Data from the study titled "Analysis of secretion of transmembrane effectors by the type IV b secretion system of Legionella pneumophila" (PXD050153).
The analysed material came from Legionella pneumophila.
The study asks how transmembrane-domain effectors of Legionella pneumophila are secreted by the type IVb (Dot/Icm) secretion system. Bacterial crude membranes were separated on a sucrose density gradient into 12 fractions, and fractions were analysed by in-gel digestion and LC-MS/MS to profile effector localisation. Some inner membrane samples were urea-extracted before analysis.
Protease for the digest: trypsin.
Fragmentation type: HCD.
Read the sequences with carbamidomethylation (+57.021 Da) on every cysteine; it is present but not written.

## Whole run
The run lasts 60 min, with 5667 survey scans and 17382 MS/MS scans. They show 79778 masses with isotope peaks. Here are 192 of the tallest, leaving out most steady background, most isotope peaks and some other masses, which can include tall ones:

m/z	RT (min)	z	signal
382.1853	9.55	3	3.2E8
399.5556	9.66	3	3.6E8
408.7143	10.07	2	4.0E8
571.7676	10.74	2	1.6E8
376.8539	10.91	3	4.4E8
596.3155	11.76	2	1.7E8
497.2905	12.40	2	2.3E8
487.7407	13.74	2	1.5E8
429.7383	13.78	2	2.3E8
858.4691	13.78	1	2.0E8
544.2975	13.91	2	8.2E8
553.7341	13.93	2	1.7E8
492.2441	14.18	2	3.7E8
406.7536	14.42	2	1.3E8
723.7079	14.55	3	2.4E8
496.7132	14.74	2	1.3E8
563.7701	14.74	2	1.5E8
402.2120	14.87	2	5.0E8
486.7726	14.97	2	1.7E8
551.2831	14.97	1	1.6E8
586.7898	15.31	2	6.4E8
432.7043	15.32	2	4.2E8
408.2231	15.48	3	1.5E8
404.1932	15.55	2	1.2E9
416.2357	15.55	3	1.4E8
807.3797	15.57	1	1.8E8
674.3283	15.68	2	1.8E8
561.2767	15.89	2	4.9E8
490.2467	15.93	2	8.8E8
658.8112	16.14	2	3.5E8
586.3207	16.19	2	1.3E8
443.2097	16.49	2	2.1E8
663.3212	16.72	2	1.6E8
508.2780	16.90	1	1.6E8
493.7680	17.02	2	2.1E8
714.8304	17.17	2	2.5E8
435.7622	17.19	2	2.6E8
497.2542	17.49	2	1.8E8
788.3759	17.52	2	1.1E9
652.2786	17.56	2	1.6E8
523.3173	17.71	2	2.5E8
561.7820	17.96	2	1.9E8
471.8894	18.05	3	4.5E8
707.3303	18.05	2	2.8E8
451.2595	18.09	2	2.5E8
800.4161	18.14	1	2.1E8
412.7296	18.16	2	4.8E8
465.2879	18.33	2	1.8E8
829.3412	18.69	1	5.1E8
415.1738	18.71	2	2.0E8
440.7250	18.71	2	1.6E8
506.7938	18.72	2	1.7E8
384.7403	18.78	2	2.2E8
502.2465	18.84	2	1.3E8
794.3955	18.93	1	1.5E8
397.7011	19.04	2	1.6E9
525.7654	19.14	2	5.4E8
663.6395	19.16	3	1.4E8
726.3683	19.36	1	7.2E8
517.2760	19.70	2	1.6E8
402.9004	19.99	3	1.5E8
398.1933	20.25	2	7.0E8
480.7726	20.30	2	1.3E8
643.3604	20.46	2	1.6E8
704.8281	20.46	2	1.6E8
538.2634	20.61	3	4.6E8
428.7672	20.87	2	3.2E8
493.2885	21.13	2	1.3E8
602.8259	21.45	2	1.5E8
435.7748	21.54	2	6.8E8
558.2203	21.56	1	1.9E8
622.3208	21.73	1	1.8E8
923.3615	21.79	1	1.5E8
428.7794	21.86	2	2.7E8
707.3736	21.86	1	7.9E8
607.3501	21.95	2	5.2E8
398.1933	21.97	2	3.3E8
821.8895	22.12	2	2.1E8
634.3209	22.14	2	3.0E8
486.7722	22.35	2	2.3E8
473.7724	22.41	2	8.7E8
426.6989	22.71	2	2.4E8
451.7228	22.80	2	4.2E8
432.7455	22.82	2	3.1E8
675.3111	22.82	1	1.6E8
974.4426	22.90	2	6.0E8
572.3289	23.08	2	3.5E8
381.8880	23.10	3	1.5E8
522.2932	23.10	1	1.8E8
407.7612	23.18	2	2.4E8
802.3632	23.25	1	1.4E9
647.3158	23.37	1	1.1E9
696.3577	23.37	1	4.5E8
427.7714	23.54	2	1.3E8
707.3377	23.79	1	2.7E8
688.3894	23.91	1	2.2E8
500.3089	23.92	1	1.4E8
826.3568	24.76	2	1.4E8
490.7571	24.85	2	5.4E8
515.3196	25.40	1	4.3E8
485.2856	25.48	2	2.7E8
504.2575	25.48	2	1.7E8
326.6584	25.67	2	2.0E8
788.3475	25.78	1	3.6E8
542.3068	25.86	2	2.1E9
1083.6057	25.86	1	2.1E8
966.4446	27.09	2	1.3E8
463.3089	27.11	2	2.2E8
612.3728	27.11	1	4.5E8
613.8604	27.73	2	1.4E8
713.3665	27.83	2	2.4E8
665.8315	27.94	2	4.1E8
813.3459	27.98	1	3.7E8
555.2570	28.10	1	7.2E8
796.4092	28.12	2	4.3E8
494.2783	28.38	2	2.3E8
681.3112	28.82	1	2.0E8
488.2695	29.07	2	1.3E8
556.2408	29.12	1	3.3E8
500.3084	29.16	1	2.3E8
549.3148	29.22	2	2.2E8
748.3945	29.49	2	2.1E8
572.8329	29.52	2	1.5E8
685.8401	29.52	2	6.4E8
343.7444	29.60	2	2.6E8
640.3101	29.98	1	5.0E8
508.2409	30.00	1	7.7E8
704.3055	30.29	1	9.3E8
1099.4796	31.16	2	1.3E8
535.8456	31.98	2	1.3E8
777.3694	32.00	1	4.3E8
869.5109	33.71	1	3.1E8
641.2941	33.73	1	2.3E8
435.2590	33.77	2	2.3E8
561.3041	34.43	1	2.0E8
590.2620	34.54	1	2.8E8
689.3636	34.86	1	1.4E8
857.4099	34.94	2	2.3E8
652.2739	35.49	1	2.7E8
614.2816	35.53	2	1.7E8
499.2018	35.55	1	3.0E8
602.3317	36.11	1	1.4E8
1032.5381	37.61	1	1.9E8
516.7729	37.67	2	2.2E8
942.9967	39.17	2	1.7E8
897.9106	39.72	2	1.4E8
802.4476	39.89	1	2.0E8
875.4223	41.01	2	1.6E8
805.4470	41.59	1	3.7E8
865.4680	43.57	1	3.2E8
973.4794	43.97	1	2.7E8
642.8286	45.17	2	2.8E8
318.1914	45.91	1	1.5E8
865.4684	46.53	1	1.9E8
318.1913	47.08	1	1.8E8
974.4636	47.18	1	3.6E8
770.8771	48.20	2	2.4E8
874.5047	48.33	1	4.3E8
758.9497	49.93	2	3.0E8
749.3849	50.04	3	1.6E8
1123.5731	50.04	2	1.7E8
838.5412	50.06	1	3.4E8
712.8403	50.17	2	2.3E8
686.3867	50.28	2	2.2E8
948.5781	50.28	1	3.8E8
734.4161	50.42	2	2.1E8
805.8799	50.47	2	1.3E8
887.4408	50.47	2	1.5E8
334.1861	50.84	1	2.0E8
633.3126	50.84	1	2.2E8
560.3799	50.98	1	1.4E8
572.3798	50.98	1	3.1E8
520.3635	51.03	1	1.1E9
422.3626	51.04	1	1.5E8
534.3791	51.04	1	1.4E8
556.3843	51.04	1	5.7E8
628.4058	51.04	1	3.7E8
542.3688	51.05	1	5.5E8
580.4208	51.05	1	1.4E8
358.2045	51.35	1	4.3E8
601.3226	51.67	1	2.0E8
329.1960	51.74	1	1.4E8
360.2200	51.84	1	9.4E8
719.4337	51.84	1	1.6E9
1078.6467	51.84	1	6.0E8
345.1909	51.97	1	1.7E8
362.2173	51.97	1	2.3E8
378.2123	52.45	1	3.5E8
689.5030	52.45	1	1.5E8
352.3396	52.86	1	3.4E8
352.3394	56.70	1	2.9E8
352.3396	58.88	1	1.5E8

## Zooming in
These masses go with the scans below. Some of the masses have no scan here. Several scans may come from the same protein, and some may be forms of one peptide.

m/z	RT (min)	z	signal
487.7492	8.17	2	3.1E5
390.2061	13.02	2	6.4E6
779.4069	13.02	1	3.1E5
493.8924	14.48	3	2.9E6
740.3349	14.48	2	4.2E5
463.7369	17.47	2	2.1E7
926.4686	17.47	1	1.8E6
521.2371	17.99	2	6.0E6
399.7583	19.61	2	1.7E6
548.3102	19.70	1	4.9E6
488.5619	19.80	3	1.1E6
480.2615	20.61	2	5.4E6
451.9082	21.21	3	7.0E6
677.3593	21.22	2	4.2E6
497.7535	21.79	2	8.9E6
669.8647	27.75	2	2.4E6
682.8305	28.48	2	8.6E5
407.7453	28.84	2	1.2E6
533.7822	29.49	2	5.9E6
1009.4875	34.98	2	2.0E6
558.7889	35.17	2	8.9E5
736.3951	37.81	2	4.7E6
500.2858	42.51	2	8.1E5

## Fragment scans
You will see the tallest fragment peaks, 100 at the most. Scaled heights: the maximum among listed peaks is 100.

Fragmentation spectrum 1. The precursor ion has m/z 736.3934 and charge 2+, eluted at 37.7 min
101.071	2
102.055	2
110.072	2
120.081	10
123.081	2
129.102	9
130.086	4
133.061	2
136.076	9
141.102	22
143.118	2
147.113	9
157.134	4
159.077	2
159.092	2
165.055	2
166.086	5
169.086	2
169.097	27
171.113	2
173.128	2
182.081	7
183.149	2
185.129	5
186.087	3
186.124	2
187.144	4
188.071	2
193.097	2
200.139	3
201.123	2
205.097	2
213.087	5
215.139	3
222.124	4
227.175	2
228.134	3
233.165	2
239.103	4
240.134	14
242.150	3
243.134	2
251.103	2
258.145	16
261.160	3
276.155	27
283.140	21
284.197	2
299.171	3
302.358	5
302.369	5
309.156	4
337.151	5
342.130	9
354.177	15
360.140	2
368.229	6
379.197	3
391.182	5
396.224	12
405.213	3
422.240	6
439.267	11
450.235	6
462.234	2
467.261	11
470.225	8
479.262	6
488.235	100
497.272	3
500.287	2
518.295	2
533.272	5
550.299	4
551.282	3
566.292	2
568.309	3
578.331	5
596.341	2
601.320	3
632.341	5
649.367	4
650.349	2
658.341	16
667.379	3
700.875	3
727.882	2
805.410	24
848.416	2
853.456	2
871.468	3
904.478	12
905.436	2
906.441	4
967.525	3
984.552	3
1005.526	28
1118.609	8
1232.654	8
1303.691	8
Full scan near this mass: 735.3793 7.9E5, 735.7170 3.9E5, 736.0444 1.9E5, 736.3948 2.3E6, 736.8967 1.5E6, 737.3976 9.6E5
Identified fragments: {"147.113": "y1 +K", "276.155": "y2 +E", "391.182": "y3 +D", "488.235": "y4 +P", "601.320": "y5 +L", "658.341": "y6 +G", "805.410": "y7 +F", "904.478": "y8 +V", "1005.526": "y9 +T", "1118.609": "y10 +L", "1232.654": "y11 +N", "1303.691": "y12 +A", "700.875": "y13 2+ +P", "169.097": "b2 +AP", "240.134": "b3 +A", "354.177": "b4 +N", "467.261": "b5 +L", "568.309": "b6 +T", "667.379": "b7 +V", "871.468": "b9 +FG", "984.552": "b10 +L", "129.102": "y1-H2O", "130.086": "y1-NH3", "258.145": "y2-H2O", "470.225": "y4-H2O", "222.124": "b3-H2O", "337.151": "b4-NH3", "450.235": "b5-NH3", "550.299": "b6-H2O", "551.282": "b6-NH3", "649.367": "b7-H2O", "650.349": "b7-NH3", "853.456": "b9-H2O", "967.525": "b10-NH3", "141.102": "a2", "439.267": "a5", "727.882": "prec-NH3 2+", "143.118": "internal-GL-CO", "171.113": "internal-GL", "173.128": "internal-TV-CO", "186.087": "internal-AN", "187.144": "internal-LT-CO", "200.139": "internal-NL-CO", "201.123": "internal-TV", "205.097": "internal-FG", "213.087": "internal-PD", "215.139": "internal-LT", "228.134": "internal-NL", "283.140": "internal-PAN", "299.171": "internal-ANL", "342.130": "internal-PDE", "396.224": "internal-PANL", "405.213": "internal-TVFG", "497.272": "internal-PANLT", "596.341": "internal-PANLTV", "102.055": "immonium E", "120.081": "immonium F"}
Match: APANLTVFGLPDEK, 50%; APANLTVFGIPDEK, 50%
The sequence fits with Ile and with Leu.

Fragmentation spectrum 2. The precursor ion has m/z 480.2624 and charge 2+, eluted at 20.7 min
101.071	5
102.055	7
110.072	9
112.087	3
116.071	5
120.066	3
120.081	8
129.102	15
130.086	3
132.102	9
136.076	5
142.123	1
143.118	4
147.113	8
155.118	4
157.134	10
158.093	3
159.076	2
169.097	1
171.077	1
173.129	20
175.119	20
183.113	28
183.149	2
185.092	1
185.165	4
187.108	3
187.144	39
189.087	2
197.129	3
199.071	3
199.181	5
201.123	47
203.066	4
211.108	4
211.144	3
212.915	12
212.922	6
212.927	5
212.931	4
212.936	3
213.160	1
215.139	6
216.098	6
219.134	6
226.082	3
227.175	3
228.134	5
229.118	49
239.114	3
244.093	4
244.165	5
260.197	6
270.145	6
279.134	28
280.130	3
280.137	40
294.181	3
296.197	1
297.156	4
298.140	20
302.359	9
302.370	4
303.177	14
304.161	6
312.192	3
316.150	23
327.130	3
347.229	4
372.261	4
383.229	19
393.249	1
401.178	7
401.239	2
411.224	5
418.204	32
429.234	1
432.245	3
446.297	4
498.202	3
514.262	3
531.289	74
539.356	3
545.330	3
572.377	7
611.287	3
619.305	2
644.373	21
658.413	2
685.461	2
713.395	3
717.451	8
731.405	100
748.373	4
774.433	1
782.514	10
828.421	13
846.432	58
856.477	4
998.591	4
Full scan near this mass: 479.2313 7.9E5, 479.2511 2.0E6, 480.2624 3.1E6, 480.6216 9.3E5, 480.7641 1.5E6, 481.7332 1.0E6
Identified fragments: {"175.119": "y1 +R", "304.161": "y2 +Q(+0.98)", "418.204": "y3 +N", "531.289": "y4 +I", "644.373": "y5 +L", "731.405": "y6 +S", "846.432": "y7 +D", "229.118": "b2 +LD", "316.150": "b3 +S", "429.234": "b4 +L", "158.093": "y1-NH3", "401.178": "y3-NH3", "514.262": "y4-NH3", "713.395": "y6-H2O", "828.421": "y7-H2O", "211.108": "b2-H2O", "298.140": "b3-H2O", "411.224": "b4-H2O", "201.123": "a2", "401.239": "a4", "199.181": "internal-LI-CO", "203.066": "internal-DS", "216.098": "internal-NQ(+0.98)-CO", "227.175": "internal-LI", "228.134": "internal-IN", "244.093": "internal-NQ(+0.98)", "112.087": "immonium R-NH3"}
Match: LDSLINQ(+0.98)R, 80%; LDSLIN(+0.98)QR, 15%
Too few site-determining ions to place the modification firmly.

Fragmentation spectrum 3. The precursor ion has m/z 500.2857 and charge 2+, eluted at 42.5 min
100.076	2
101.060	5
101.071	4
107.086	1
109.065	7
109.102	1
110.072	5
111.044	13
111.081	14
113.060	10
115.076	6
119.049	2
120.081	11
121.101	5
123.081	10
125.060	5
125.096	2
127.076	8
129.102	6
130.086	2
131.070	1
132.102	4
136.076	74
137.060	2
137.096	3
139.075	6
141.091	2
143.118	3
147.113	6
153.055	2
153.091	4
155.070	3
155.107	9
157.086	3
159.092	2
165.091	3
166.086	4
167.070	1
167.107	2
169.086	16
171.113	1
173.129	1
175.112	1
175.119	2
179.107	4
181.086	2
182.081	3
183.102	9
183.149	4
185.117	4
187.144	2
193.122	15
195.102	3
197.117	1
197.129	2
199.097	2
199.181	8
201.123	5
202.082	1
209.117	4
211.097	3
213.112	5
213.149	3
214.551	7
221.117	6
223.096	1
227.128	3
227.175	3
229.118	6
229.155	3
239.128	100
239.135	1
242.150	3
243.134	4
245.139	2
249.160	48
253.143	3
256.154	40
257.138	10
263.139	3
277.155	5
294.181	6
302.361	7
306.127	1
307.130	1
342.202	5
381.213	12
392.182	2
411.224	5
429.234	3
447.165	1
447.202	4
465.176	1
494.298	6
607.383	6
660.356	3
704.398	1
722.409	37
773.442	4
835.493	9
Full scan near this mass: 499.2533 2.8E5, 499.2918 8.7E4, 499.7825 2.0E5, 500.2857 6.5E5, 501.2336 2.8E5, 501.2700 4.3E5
Identified fragments: {"147.113": "y1 +K", "294.181": "y2 +F", "381.213": "y3 +S", "494.298": "y4 +L", "607.383": "y5 +L", "722.409": "y6 +D", "835.493": "y7 +I", "277.155": "b2 +YI", "392.182": "b3 +D", "129.102": "y1-H2O", "130.086": "y1-NH3", "704.398": "y6-H2O", "249.160": "a2", "342.202": "internal-IDL", "429.234": "internal-DLLS", "120.081": "immonium F", "136.076": "immonium Y"}
Match: YIDLLSFK isolated at M+1, 99%

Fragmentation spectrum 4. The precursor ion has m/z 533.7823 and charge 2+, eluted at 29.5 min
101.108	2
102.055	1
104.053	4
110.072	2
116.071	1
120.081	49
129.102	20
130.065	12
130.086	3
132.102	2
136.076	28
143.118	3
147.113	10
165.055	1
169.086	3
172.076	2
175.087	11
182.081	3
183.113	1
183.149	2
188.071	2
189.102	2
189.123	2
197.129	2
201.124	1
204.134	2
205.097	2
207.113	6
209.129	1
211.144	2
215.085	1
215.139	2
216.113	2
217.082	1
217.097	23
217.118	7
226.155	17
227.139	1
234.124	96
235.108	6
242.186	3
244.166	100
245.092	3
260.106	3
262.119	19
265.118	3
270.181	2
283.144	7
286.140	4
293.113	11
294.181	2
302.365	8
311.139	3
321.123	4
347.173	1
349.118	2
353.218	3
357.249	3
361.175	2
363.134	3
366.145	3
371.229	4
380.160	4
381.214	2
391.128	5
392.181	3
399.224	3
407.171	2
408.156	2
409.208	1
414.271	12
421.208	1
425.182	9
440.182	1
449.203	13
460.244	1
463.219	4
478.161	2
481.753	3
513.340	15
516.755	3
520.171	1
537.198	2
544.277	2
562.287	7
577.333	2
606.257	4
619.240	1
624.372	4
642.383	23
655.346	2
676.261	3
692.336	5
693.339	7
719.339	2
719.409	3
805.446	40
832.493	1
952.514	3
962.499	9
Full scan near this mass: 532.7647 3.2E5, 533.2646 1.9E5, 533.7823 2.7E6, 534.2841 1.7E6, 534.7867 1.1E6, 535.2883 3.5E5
Identified fragments: {"147.113": "y1 +K", "244.166": "y2 +P", "357.249": "y3 +I", "414.271": "y4 +G", "513.340": "y5 +V", "642.383": "y6 +E", "805.446": "y7 +Y", "952.514": "y8 +F", "262.119": "b2 +NF", "425.182": "b3 +Y", "129.102": "y1-H2O", "130.086": "y1-NH3", "226.155": "y2-H2O", "227.139": "y2-NH3", "624.372": "y6-H2O", "245.092": "b2-NH3", "407.171": "b3-H2O", "408.156": "b3-NH3", "537.198": "b4-NH3", "234.124": "a2", "183.149": "internal-IP-CO", "211.144": "internal-IP", "265.118": "internal-YE-CO", "270.181": "internal-VGI", "283.144": "internal-FY-CO", "286.140": "internal-EVG", "293.113": "internal-YE", "311.139": "internal-FY", "392.181": "internal-YEV", "399.224": "internal-EVGI", "440.182": "internal-FYE", "449.203": "internal-YEVG", "101.108": "immonium K", "102.055": "immonium E", "120.081": "immonium F", "136.076": "immonium Y"}
Match: NFYEVGIPK, 99%

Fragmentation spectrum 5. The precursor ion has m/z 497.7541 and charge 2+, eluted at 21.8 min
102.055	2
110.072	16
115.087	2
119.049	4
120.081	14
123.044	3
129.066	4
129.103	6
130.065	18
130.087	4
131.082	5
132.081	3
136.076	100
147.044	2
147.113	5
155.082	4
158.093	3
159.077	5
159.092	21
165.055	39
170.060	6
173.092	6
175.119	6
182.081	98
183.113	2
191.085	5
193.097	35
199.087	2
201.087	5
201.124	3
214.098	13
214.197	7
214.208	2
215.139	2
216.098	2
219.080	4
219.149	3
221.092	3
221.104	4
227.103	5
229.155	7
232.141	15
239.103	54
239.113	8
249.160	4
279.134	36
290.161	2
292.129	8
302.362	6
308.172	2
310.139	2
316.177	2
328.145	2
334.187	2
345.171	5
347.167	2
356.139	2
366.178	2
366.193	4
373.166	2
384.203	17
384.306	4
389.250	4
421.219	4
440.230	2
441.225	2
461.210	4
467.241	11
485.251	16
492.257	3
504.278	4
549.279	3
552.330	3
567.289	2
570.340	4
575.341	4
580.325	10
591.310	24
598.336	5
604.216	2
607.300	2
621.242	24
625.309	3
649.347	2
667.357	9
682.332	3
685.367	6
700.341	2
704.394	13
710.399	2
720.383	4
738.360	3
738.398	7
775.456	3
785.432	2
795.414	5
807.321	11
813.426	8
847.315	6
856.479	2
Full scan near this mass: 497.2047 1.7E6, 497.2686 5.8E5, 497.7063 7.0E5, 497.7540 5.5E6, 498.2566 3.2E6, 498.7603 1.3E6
Identified fragments: {"182.081": "y1 +Y", "239.103": "y2 +G", "310.139": "y3 +A", "384.203": "b3 +FVH", "485.251": "b4 +T", "598.336": "b5 +I", "685.367": "b6 +S", "813.426": "b8 +AG", "221.092": "y2-H2O", "292.129": "y3-H2O", "366.193": "b3-H2O", "467.241": "b4-H2O", "580.325": "b5-H2O", "667.357": "b6-H2O", "738.398": "b7-H2O", "795.414": "b8-H2O", "219.149": "a2", "570.340": "a5", "785.432": "a8", "129.066": "internal-AG", "131.082": "internal-SA-CO", "159.077": "internal-SA", "183.113": "internal-IS-H2O", "201.124": "internal-IS", "215.139": "internal-TI", "216.098": "internal-SAG", "221.104": "internal-HT-H2O", "239.113": "internal-HT", "110.072": "immonium H", "120.081": "immonium F", "136.076": "immonium Y"}
Match: FVHTISAGY, 99%

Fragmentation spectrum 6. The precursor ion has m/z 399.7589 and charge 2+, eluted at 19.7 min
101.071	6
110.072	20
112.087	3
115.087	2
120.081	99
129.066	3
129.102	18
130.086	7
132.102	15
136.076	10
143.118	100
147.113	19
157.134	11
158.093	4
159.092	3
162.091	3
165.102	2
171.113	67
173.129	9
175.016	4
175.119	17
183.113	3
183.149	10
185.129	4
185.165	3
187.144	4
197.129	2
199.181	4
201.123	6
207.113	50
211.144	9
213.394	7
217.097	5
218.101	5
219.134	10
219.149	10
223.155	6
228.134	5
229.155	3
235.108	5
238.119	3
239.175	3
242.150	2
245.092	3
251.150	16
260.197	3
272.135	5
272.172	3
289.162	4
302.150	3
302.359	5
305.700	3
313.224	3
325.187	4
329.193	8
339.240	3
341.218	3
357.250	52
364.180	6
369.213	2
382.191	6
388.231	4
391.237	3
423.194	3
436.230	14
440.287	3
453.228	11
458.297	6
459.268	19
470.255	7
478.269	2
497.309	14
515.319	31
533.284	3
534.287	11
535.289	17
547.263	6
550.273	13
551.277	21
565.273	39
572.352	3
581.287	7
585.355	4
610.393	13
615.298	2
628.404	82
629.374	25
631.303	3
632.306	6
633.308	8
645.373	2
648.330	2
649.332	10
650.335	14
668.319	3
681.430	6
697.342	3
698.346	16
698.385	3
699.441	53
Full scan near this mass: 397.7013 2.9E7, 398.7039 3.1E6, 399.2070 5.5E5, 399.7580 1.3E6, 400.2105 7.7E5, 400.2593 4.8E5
Identified fragments: {"147.113": "y1 +K", "260.197": "y2 +I", "357.250": "y3 +P", "458.297": "y4 +T", "515.319": "y5 +G", "628.404": "y6 +L", "699.441": "y7 +A", "171.113": "b2 +VA", "341.218": "b4 +LG", "129.102": "y1-H2O", "130.086": "y1-NH3", "339.240": "y3-H2O", "440.287": "y4-H2O", "497.309": "y5-H2O", "610.393": "y6-H2O", "305.700": "y6-H2O 2+", "681.430": "y7-H2O", "143.118": "a2", "313.224": "a4", "242.150": "internal-ALG", "369.213": "internal-LGTP"}
Match: VALGTPIK, 99%

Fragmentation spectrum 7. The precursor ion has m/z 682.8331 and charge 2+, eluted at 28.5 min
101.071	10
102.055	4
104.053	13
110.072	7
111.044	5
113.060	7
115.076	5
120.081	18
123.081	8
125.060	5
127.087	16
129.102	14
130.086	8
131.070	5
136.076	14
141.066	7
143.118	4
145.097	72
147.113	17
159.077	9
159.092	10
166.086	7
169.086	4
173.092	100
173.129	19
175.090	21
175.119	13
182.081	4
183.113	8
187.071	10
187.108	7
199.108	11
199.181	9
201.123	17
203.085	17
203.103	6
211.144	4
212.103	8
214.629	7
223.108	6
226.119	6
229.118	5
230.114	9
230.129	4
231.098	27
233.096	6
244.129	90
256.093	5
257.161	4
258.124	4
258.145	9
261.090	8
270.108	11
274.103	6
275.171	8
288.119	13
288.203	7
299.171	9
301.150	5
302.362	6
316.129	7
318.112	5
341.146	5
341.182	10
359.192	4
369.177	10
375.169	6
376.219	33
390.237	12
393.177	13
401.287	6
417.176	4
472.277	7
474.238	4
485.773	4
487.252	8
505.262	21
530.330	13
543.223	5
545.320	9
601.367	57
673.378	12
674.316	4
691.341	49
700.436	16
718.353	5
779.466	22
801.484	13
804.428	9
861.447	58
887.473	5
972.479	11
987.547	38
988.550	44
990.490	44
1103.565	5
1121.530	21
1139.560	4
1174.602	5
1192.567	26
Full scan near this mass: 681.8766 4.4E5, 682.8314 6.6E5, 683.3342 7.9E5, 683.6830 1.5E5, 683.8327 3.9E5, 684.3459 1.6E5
Identified fragments: {"147.113": "y1 +K", "275.171": "y2 +Q", "376.219": "y3 +T", "505.262": "y4 +E", "691.341": "y5 +W", "804.428": "y6 +I", "861.447": "y7 +G", "990.490": "y8 +E", "1121.530": "y9 +M", "1192.567": "y10 +A", "173.092": "b2 +TA", "244.129": "b3 +A", "375.169": "b4 +M", "674.316": "b7 +EGI", "129.102": "y1-H2O", "130.086": "y1-NH3", "257.161": "y2-H2O", "258.145": "y2-NH3", "359.192": "y3-NH3", "487.252": "y4-H2O", "972.479": "y8-H2O", "226.119": "b3-H2O", "543.223": "b6-H2O", "145.097": "a2", "159.077": "internal-EG-CO", "175.090": "internal-AM-CO", "187.071": "internal-EG", "203.085": "internal-AM", "203.103": "internal-ET-CO", "212.103": "internal-TQ-H2O", "230.114": "internal-TQ", "231.098": "internal-ET", "233.096": "internal-ME-CO", "261.090": "internal-ME", "316.129": "internal-WE", "318.112": "internal-MEG", "417.176": "internal-WET", "101.071": "immonium Q", "102.055": "immonium E", "104.053": "immonium M", "159.092": "immonium W"}
Match: TAAMEGIWETQK, 99%

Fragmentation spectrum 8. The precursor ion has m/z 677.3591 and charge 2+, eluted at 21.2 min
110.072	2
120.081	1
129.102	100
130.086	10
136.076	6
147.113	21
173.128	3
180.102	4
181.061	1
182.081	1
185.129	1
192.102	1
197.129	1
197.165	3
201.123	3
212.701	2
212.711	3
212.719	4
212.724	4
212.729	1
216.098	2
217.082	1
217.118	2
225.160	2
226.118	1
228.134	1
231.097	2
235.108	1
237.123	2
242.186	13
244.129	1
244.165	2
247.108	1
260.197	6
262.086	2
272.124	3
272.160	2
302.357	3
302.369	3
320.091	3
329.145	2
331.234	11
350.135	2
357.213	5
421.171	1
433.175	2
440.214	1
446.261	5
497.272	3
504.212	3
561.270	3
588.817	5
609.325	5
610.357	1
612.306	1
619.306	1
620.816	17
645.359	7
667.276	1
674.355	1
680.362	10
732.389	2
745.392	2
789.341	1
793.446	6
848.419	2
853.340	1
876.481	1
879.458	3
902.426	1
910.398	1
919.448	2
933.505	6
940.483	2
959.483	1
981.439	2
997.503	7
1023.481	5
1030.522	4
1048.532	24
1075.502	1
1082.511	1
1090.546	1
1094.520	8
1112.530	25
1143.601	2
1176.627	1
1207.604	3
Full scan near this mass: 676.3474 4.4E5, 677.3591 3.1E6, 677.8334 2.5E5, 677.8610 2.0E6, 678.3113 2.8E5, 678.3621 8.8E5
Identified fragments: {"147.113": "y1 +K", "260.197": "y2 +L", "331.234": "y3 +A", "446.261": "y4 +D", "609.325": "y5 +Y", "680.362": "y6 +A", "793.446": "y7 +I", "940.483": "y8 +M(+15.99)", "997.503": "y9 +G", "1112.530": "y10 +D", "620.816": "y11 2+ +K", "242.186": "b2 +IK", "357.213": "b3 +D", "561.270": "b5 +GM(+15.99)", "674.355": "b6 +I", "745.392": "b7 +A", "1023.481": "b9 +YD", "1094.520": "b10 +A", "1207.604": "b11 +L", "129.102": "y1-H2O", "130.086": "y1-NH3", "876.481": "y8-CH4SO", "933.505": "y9-CH4SO", "1048.532": "y10-CH4SO", "1176.627": "y11-CH4SO", "588.817": "y11-CH4SO 2+", "612.306": "y11-NH3 2+", "225.160": "b2-NH3", "497.272": "b5-CH4SO", "610.357": "b6-CH4SO", "959.483": "b9-CH4SO", "1030.522": "b10-CH4SO", "1143.601": "b11-CH4SO", "645.359": "prec-CH4SO 2+", "185.129": "internal-IA", "235.108": "internal-AY", "244.129": "internal-KD", "320.091": "internal-DGM(+15.99)", "350.135": "internal-AYD", "421.171": "internal-AYDA", "433.175": "internal-DGM(+15.99)I", "136.076": "immonium Y"}
Match: IKDGM(+15.99)IAYDALK, 99%

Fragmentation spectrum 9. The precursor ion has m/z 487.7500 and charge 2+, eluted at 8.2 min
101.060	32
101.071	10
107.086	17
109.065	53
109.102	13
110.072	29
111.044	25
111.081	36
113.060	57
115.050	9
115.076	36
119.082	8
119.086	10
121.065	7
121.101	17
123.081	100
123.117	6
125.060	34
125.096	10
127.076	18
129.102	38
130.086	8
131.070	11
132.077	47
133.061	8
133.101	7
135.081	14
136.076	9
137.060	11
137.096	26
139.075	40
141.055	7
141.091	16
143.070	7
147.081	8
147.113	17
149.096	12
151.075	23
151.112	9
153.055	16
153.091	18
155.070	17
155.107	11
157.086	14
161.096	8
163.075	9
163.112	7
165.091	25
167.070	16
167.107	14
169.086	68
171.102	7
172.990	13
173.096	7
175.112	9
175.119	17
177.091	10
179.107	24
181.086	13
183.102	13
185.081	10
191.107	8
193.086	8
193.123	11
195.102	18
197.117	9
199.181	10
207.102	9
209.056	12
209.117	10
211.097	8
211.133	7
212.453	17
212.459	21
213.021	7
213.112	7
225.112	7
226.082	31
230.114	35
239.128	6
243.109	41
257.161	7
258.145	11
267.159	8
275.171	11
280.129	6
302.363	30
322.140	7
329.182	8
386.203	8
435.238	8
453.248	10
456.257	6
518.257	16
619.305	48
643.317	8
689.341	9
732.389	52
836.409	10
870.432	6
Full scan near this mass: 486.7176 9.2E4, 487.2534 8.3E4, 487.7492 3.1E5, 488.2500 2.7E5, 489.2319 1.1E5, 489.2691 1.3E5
Identified fragments: {"147.113": "y1 +K", "275.171": "y2 +Q", "518.257": "y4 +NE", "619.305": "y5 +T", "732.389": "y6 +L", "243.109": "b2 +NQ", "129.102": "y1-H2O", "130.086": "y1-NH3", "257.161": "y2-H2O", "258.145": "y2-NH3", "386.203": "y3-H2O", "226.082": "b2-NH3", "101.071": "immonium Q"}
Match: NQLTNEQK, 90%

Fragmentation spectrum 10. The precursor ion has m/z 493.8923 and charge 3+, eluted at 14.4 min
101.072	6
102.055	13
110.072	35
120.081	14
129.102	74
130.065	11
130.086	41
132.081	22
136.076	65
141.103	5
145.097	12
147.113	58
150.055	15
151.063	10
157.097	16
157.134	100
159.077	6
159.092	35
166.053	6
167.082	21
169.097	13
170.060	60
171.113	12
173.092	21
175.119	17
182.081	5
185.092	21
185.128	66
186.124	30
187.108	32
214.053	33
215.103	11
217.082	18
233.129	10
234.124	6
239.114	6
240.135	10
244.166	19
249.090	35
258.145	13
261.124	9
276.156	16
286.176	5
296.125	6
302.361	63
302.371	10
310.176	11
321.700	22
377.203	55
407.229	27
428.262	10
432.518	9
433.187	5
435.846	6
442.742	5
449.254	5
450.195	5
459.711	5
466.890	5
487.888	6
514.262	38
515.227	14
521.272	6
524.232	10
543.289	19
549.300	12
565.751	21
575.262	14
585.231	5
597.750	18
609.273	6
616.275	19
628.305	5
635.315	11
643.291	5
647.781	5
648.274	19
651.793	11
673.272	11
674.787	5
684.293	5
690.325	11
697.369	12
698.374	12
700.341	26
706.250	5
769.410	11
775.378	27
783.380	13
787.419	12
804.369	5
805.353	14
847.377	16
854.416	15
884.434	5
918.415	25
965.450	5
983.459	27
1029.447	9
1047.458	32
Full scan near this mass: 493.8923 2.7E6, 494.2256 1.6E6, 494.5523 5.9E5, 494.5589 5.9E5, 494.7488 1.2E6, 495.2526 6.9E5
Identified fragments: {"147.113": "y1 +K", "276.156": "y2 +E", "377.203": "y3 +T", "514.262": "y4 +H", "700.341": "y5 +W", "847.377": "y6 +M(+15.99)", "918.415": "y7 +A", "459.711": "y7 2+", "1047.458": "y8 +E", "524.232": "y8 2+", "597.750": "y9 2+ +M(+15.99)", "648.274": "y10 2+ +T", "432.518": "y10 3+", "185.128": "b2 +LA", "286.176": "b3 +T", "129.102": "y1-H2O", "130.086": "y1-NH3", "258.145": "y2-H2O", "783.380": "y6-CH4SO", "854.416": "y7-CH4SO", "983.459": "y8-CH4SO", "1029.447": "y8-H2O", "515.227": "y8-H2O 2+", "565.751": "y9-CH4SO 2+", "616.275": "y10-CH4SO 2+", "674.787": "y11-H2O 2+", "157.134": "a2", "487.888": "prec-H2O 3+", "102.055": "immonium E", "110.072": "immonium H", "159.092": "immonium W"}
Match: LATM(+15.99)EAM(+15.99)WHTEK, 99%

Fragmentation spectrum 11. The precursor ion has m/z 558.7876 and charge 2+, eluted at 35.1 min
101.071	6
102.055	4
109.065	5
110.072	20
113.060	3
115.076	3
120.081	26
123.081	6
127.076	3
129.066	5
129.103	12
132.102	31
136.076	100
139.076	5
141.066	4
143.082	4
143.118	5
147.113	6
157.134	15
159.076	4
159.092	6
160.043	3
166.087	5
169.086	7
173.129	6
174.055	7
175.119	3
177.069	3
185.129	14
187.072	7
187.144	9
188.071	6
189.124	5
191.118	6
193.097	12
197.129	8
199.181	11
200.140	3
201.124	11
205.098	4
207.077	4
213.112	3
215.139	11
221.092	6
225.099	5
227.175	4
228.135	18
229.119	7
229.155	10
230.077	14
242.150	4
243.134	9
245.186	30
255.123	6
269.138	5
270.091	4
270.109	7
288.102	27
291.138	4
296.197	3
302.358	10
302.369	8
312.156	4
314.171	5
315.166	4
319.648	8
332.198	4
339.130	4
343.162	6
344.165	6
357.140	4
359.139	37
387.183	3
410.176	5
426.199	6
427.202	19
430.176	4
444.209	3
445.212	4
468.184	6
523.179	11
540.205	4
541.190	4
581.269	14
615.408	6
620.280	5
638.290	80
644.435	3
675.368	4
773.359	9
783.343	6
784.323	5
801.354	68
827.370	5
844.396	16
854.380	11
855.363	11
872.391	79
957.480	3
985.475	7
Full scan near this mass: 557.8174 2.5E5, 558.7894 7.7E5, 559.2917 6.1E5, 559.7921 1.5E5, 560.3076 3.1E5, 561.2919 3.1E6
Identified fragments: {"132.102": "y1 +L", "245.186": "y2 +L", "225.099": "b2 +HS", "468.184": "b4 +EN", "581.269": "b5 +L", "291.138": "b5 2+", "638.290": "b6 +G", "319.648": "b6 2+", "801.354": "b7 +Y", "872.391": "b8 +A", "985.475": "b9 +L", "227.175": "y2-H2O", "620.280": "b6-H2O", "783.343": "b7-H2O", "784.323": "b7-NH3", "854.380": "b8-H2O", "855.363": "b8-NH3", "773.359": "a7", "844.396": "a8", "957.480": "a9", "157.134": "internal-AL-CO", "185.129": "internal-AL", "193.097": "internal-GY-CO", "200.140": "internal-NL-CO", "221.092": "internal-GY", "228.135": "internal-NL", "444.209": "internal-SENL", "102.055": "immonium E", "110.072": "immonium H", "136.076": "immonium Y"}
Match: HSENLGYALL, 99%

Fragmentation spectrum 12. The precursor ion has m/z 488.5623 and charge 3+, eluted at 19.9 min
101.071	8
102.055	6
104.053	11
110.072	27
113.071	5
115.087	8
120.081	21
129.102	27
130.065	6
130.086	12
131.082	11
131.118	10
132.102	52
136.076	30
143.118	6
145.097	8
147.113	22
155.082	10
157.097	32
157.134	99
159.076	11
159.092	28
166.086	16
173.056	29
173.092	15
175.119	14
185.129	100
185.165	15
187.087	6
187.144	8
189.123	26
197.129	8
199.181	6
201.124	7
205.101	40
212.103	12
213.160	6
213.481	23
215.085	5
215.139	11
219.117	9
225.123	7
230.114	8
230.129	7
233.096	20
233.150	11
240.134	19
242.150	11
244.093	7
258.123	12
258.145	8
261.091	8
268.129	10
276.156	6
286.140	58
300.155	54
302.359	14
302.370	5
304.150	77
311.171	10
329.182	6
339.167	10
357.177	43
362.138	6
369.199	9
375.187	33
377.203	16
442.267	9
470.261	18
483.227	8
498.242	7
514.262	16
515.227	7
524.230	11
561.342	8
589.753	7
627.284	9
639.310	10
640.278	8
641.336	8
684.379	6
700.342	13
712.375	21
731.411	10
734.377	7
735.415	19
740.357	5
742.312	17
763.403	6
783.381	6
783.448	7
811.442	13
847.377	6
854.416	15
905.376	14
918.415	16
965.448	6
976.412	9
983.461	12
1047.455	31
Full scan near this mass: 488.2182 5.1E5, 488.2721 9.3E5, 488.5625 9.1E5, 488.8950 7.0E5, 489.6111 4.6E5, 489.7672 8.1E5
Compared with scan 10, the neutral mass is about 15.99 Da lighter. Shared peaks include that scan's y2, y3, y4, y5, y6, y7, y8 and y8 2+. Moved by the same mass, divided by the ion's charge: that scan's y9 2+ to 589.753, y10 2+ to 640.278.
Identified fragments: {"147.113": "y1 +K", "276.156": "y2 +E", "377.203": "y3 +T", "514.262": "y4 +H", "700.342": "y5 +W", "847.377": "y6 +M(+15.99)", "918.415": "y7 +A", "1047.455": "y8 +E", "524.230": "y8 2+", "589.753": "y9 2+ +M", "640.278": "y10 2+ +T", "185.129": "b2 +LA", "129.102": "y1-H2O", "130.086": "y1-NH3", "258.145": "y2-H2O", "783.381": "y6-CH4SO", "854.416": "y7-CH4SO", "983.461": "y8-CH4SO", "515.227": "y8-H2O 2+", "157.134": "a2", "362.138": "internal-TME", "102.055": "immonium E", "104.053": "immonium M", "110.072": "immonium H", "159.092": "immonium W"}
Match: LATMEAM(+15.99)WHTEK, 99%

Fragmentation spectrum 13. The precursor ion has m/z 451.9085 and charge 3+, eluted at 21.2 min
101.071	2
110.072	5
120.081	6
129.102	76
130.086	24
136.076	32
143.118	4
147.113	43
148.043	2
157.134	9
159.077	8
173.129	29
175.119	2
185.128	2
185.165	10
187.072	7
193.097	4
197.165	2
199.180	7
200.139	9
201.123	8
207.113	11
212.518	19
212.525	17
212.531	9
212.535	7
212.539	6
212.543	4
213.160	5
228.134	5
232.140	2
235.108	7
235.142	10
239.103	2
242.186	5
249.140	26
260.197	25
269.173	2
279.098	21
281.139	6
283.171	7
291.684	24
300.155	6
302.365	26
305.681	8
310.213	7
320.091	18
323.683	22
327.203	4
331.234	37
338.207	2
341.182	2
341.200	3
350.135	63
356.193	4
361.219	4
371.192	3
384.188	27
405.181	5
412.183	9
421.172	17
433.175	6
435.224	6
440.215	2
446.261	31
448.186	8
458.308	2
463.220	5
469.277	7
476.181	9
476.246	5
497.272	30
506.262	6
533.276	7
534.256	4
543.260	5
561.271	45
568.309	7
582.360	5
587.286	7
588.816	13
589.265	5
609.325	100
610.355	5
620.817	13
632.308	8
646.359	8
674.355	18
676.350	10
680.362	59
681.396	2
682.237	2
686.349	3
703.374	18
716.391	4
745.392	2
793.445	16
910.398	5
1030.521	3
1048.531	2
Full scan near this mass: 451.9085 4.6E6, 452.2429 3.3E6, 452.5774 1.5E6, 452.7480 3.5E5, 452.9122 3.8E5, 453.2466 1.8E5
Same neutral mass as scan 8, at another charge and at about the same time. Shared peaks include that scan's y1, y2, y3, y4, y5, y6, y7 and y11 2+.
Identified fragments: {"147.113": "y1 +K", "260.197": "y2 +L", "331.234": "y3 +A", "446.261": "y4 +D", "609.325": "y5 +Y", "680.362": "y6 +A", "793.445": "y7 +I", "620.817": "y11 2+", "242.186": "b2 +IK", "561.271": "b5 +DGM(+15.99)", "281.139": "b5 2+", "674.355": "b6 +I", "745.392": "b7 +A", "129.102": "y1-H2O", "130.086": "y1-NH3", "1048.531": "y10-CH4SO", "588.816": "y11-CH4SO 2+", "497.272": "b5-CH4SO", "543.260": "b5-H2O", "610.355": "b6-CH4SO", "681.396": "b7-CH4SO", "1030.521": "b10-CH4SO", "533.276": "a5", "646.359": "a6", "300.155": "internal-DAL", "320.091": "internal-DGM(+15.99)", "350.135": "internal-AYD", "421.172": "internal-AYDA", "433.175": "internal-DGM(+15.99)I", "448.186": "internal-KDGM(+15.99)", "463.220": "internal-IAYD", "136.076": "immonium Y"}
Match: IKDGM(+15.99)IAYDALK, 99%

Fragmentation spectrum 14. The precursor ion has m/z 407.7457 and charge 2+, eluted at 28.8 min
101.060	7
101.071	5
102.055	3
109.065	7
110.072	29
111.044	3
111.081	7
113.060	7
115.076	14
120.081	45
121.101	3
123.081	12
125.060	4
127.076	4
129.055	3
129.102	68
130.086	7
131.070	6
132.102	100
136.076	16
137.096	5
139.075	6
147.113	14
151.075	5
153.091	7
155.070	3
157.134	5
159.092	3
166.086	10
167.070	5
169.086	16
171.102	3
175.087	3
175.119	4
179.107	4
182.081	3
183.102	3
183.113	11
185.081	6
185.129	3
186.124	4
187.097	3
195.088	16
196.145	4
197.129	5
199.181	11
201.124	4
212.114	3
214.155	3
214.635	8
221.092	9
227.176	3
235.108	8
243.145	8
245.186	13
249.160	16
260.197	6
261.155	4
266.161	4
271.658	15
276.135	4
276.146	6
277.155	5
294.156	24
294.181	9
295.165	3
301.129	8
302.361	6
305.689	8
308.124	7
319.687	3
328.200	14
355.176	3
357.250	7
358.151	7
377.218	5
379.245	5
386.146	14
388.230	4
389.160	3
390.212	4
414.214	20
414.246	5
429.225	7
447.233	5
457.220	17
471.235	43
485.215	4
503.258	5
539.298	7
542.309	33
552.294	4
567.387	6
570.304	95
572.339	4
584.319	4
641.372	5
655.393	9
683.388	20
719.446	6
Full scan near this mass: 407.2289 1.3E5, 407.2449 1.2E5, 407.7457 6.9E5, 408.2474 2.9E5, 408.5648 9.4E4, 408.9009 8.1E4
Identified fragments: {"132.102": "y1 +L", "245.186": "y2 +I", "277.155": "b2 +IY", "414.214": "b3 +H", "471.235": "b4 +G", "570.304": "b5 +V", "683.388": "b6 +I", "227.176": "y2-H2O", "552.294": "b5-H2O", "249.160": "a2", "542.309": "a5", "655.393": "a6", "294.156": "internal-HGV", "358.151": "internal-YHG", "457.220": "internal-YHGV", "110.072": "immonium H", "136.076": "immonium Y"}
Match: IYHGVIL, 90%

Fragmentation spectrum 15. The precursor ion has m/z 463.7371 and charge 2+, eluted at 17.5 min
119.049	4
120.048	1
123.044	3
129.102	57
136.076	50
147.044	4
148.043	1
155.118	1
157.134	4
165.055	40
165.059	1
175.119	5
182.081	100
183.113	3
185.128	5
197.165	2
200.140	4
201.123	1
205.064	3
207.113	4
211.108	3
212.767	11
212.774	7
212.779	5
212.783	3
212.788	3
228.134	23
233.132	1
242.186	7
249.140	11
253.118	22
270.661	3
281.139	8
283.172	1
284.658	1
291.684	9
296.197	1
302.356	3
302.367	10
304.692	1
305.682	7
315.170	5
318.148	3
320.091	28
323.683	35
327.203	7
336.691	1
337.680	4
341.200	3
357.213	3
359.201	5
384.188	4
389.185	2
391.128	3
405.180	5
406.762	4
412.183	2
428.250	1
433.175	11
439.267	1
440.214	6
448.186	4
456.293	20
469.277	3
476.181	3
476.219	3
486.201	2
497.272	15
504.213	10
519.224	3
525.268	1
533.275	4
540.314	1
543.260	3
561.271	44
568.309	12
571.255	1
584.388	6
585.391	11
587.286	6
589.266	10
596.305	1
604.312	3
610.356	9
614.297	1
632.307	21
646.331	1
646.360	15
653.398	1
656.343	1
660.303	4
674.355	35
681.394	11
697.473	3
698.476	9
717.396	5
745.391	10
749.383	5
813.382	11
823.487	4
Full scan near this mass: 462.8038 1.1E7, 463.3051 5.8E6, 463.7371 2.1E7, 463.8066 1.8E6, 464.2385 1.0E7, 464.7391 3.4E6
Against scan 8, the neutral mass is about 427.24 Da lighter. Recurring here: scan 8's b2, b3, b5, b6 and b7. Moved by the same mass: scan 8's y5 to 182.081 (y1 here), y6 to 253.118 (y2 here).
Identified fragments: {"182.081": "y1 +Y", "253.118": "y2 +A", "813.382": "y7", "242.186": "b2 +IK", "357.213": "b3 +D", "561.271": "b5 +GM(+15.99)", "281.139": "b5 2+", "674.355": "b6 +I", "337.680": "b6 2+", "745.391": "b7 +A", "749.383": "y7-CH4SO", "497.272": "b5-CH4SO", "543.260": "b5-H2O", "610.356": "b6-CH4SO", "656.343": "b6-H2O", "681.394": "b7-CH4SO", "533.275": "a5", "646.360": "a6", "717.396": "a7", "318.148": "internal-GM(+15.99)I", "320.091": "internal-DGM(+15.99)", "389.185": "internal-GM(+15.99)IA", "433.175": "internal-DGM(+15.99)I", "448.186": "internal-KDGM(+15.99)", "136.076": "immonium Y"}
Match: IKDGM(+15.99)IAY, 99%

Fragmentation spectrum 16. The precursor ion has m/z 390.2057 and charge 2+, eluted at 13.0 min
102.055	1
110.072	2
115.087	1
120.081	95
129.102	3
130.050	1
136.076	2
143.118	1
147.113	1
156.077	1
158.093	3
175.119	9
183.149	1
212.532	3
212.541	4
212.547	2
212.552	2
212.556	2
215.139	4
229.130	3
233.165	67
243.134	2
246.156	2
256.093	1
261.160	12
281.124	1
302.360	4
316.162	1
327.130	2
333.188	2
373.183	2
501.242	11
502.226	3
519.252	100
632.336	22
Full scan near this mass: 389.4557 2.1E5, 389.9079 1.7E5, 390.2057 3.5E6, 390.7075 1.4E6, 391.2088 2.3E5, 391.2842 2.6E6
Identified fragments: {"175.119": "y1 +R", "246.156": "y2 +A", "333.188": "y3 +S", "519.252": "y5 +EG", "632.336": "y6 +L", "261.160": "b2 +FL", "158.093": "y1-NH3", "229.130": "y2-NH3", "316.162": "y3-NH3", "373.183": "y4-NH3", "501.242": "y5-H2O", "502.226": "y5-NH3", "233.165": "a2", "215.139": "internal-LE-CO", "243.134": "internal-LE", "102.055": "immonium E", "120.081": "immonium F"}
Match: FLEGSAR, 90%

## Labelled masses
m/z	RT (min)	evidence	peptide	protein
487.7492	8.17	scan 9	NQLTNEQK	Uncharacterized protein (A0A130M4J2)
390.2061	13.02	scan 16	FLEGSAR	ATP synthase subunit c (A0A0C9MZB7)
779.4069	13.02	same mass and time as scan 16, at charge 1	FLEGSAR	ATP synthase subunit c (A0A0C9MZB7)
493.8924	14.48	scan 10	LATM(+15.99)EAM(+15.99)WHTEK	Cytochrome bd-I ubiquinol oxidase subunit CydA (A0AAN5PJI9)
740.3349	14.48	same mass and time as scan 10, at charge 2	LATM(+15.99)EAM(+15.99)WHTEK	Cytochrome bd-I ubiquinol oxidase subunit CydA (A0AAN5PJI9)
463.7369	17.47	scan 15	IKDGM(+15.99)IAY	Cytochrome bd-I ubiquinol oxidase subunit CydA (A0AAN5PJI9)
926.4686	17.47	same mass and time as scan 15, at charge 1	IKDGM(+15.99)IAY	Cytochrome bd-I ubiquinol oxidase subunit CydA (A0AAN5PJI9)
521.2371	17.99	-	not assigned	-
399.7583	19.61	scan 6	VALGTPIK	HlyD family secretion protein (A0A129DT60)
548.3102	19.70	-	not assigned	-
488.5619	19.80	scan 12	LATMEAM(+15.99)WHTEK	Cytochrome bd-I ubiquinol oxidase subunit CydA (A0AAN5PJI9)
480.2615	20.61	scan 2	LDSLINQ(+0.98)R (site uncertain)	Uncharacterized protein (A0A130M4J2)
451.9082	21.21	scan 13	IKDGM(+15.99)IAYDALK	Cytochrome bd-I ubiquinol oxidase subunit CydA (A0AAN5PJI9)
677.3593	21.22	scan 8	IKDGM(+15.99)IAYDALK	Cytochrome bd-I ubiquinol oxidase subunit CydA (A0AAN5PJI9)
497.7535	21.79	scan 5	FVHTISAGY	Cytochrome bd-I ubiquinol oxidase subunit CydA (A0AAN5PJI9)
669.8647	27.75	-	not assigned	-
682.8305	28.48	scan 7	TAAMEGIWETQK	Cytochrome ubiquinol oxidase subunit I (A0AAN5Q3E6)
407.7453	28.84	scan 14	IYHGVIL	HlyD family secretion protein (A0A129DT60)
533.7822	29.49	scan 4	NFYEVGIPK	Cytochrome ubiquinol oxidase subunit I (A0AAN5Q3E6)
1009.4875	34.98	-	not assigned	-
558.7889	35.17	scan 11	HSENLGYALL	Cytochrome bd-I ubiquinol oxidase subunit CydA (A0AAN5PJI9)
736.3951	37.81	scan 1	APANLTVFGLPDEK (I or L uncertain)	Cytochrome bd-I ubiquinol oxidase subunit CydA (A0AAN5PJI9)
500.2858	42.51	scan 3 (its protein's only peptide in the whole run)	YIDLLSFK isolated at M+1	tyrS (rests on one peptide)

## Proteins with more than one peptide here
- Scans 1, 5, 8, 10, 11, 12, 13 and 15: 6 peptides of Cytochrome bd-I ubiquinol oxidase subunit CydA (JBJ86_12405, A0AAN5PJI9). These scans cover residues 187-195, 256-281, 321-332 and 350-359 of its 510 residues.
- Scans 2 and 9: 2 peptides of Uncharacterized protein (JBJ86_13300, A0A130M4J2). These scans cover residues 95-102 and 122-129 of its 136 residues.
- Scans 4 and 7: 2 peptides of Cytochrome ubiquinol oxidase subunit I (JBK99_12205, A0AAN5Q3E6). These scans cover residues 250-261 and 278-286 of its 456 residues.
- Scans 6 and 14: 2 peptides of HlyD family secretion protein (yibH_2, A0A129DT60). These scans cover residues 208-215 and 261-267 of its 330 residues.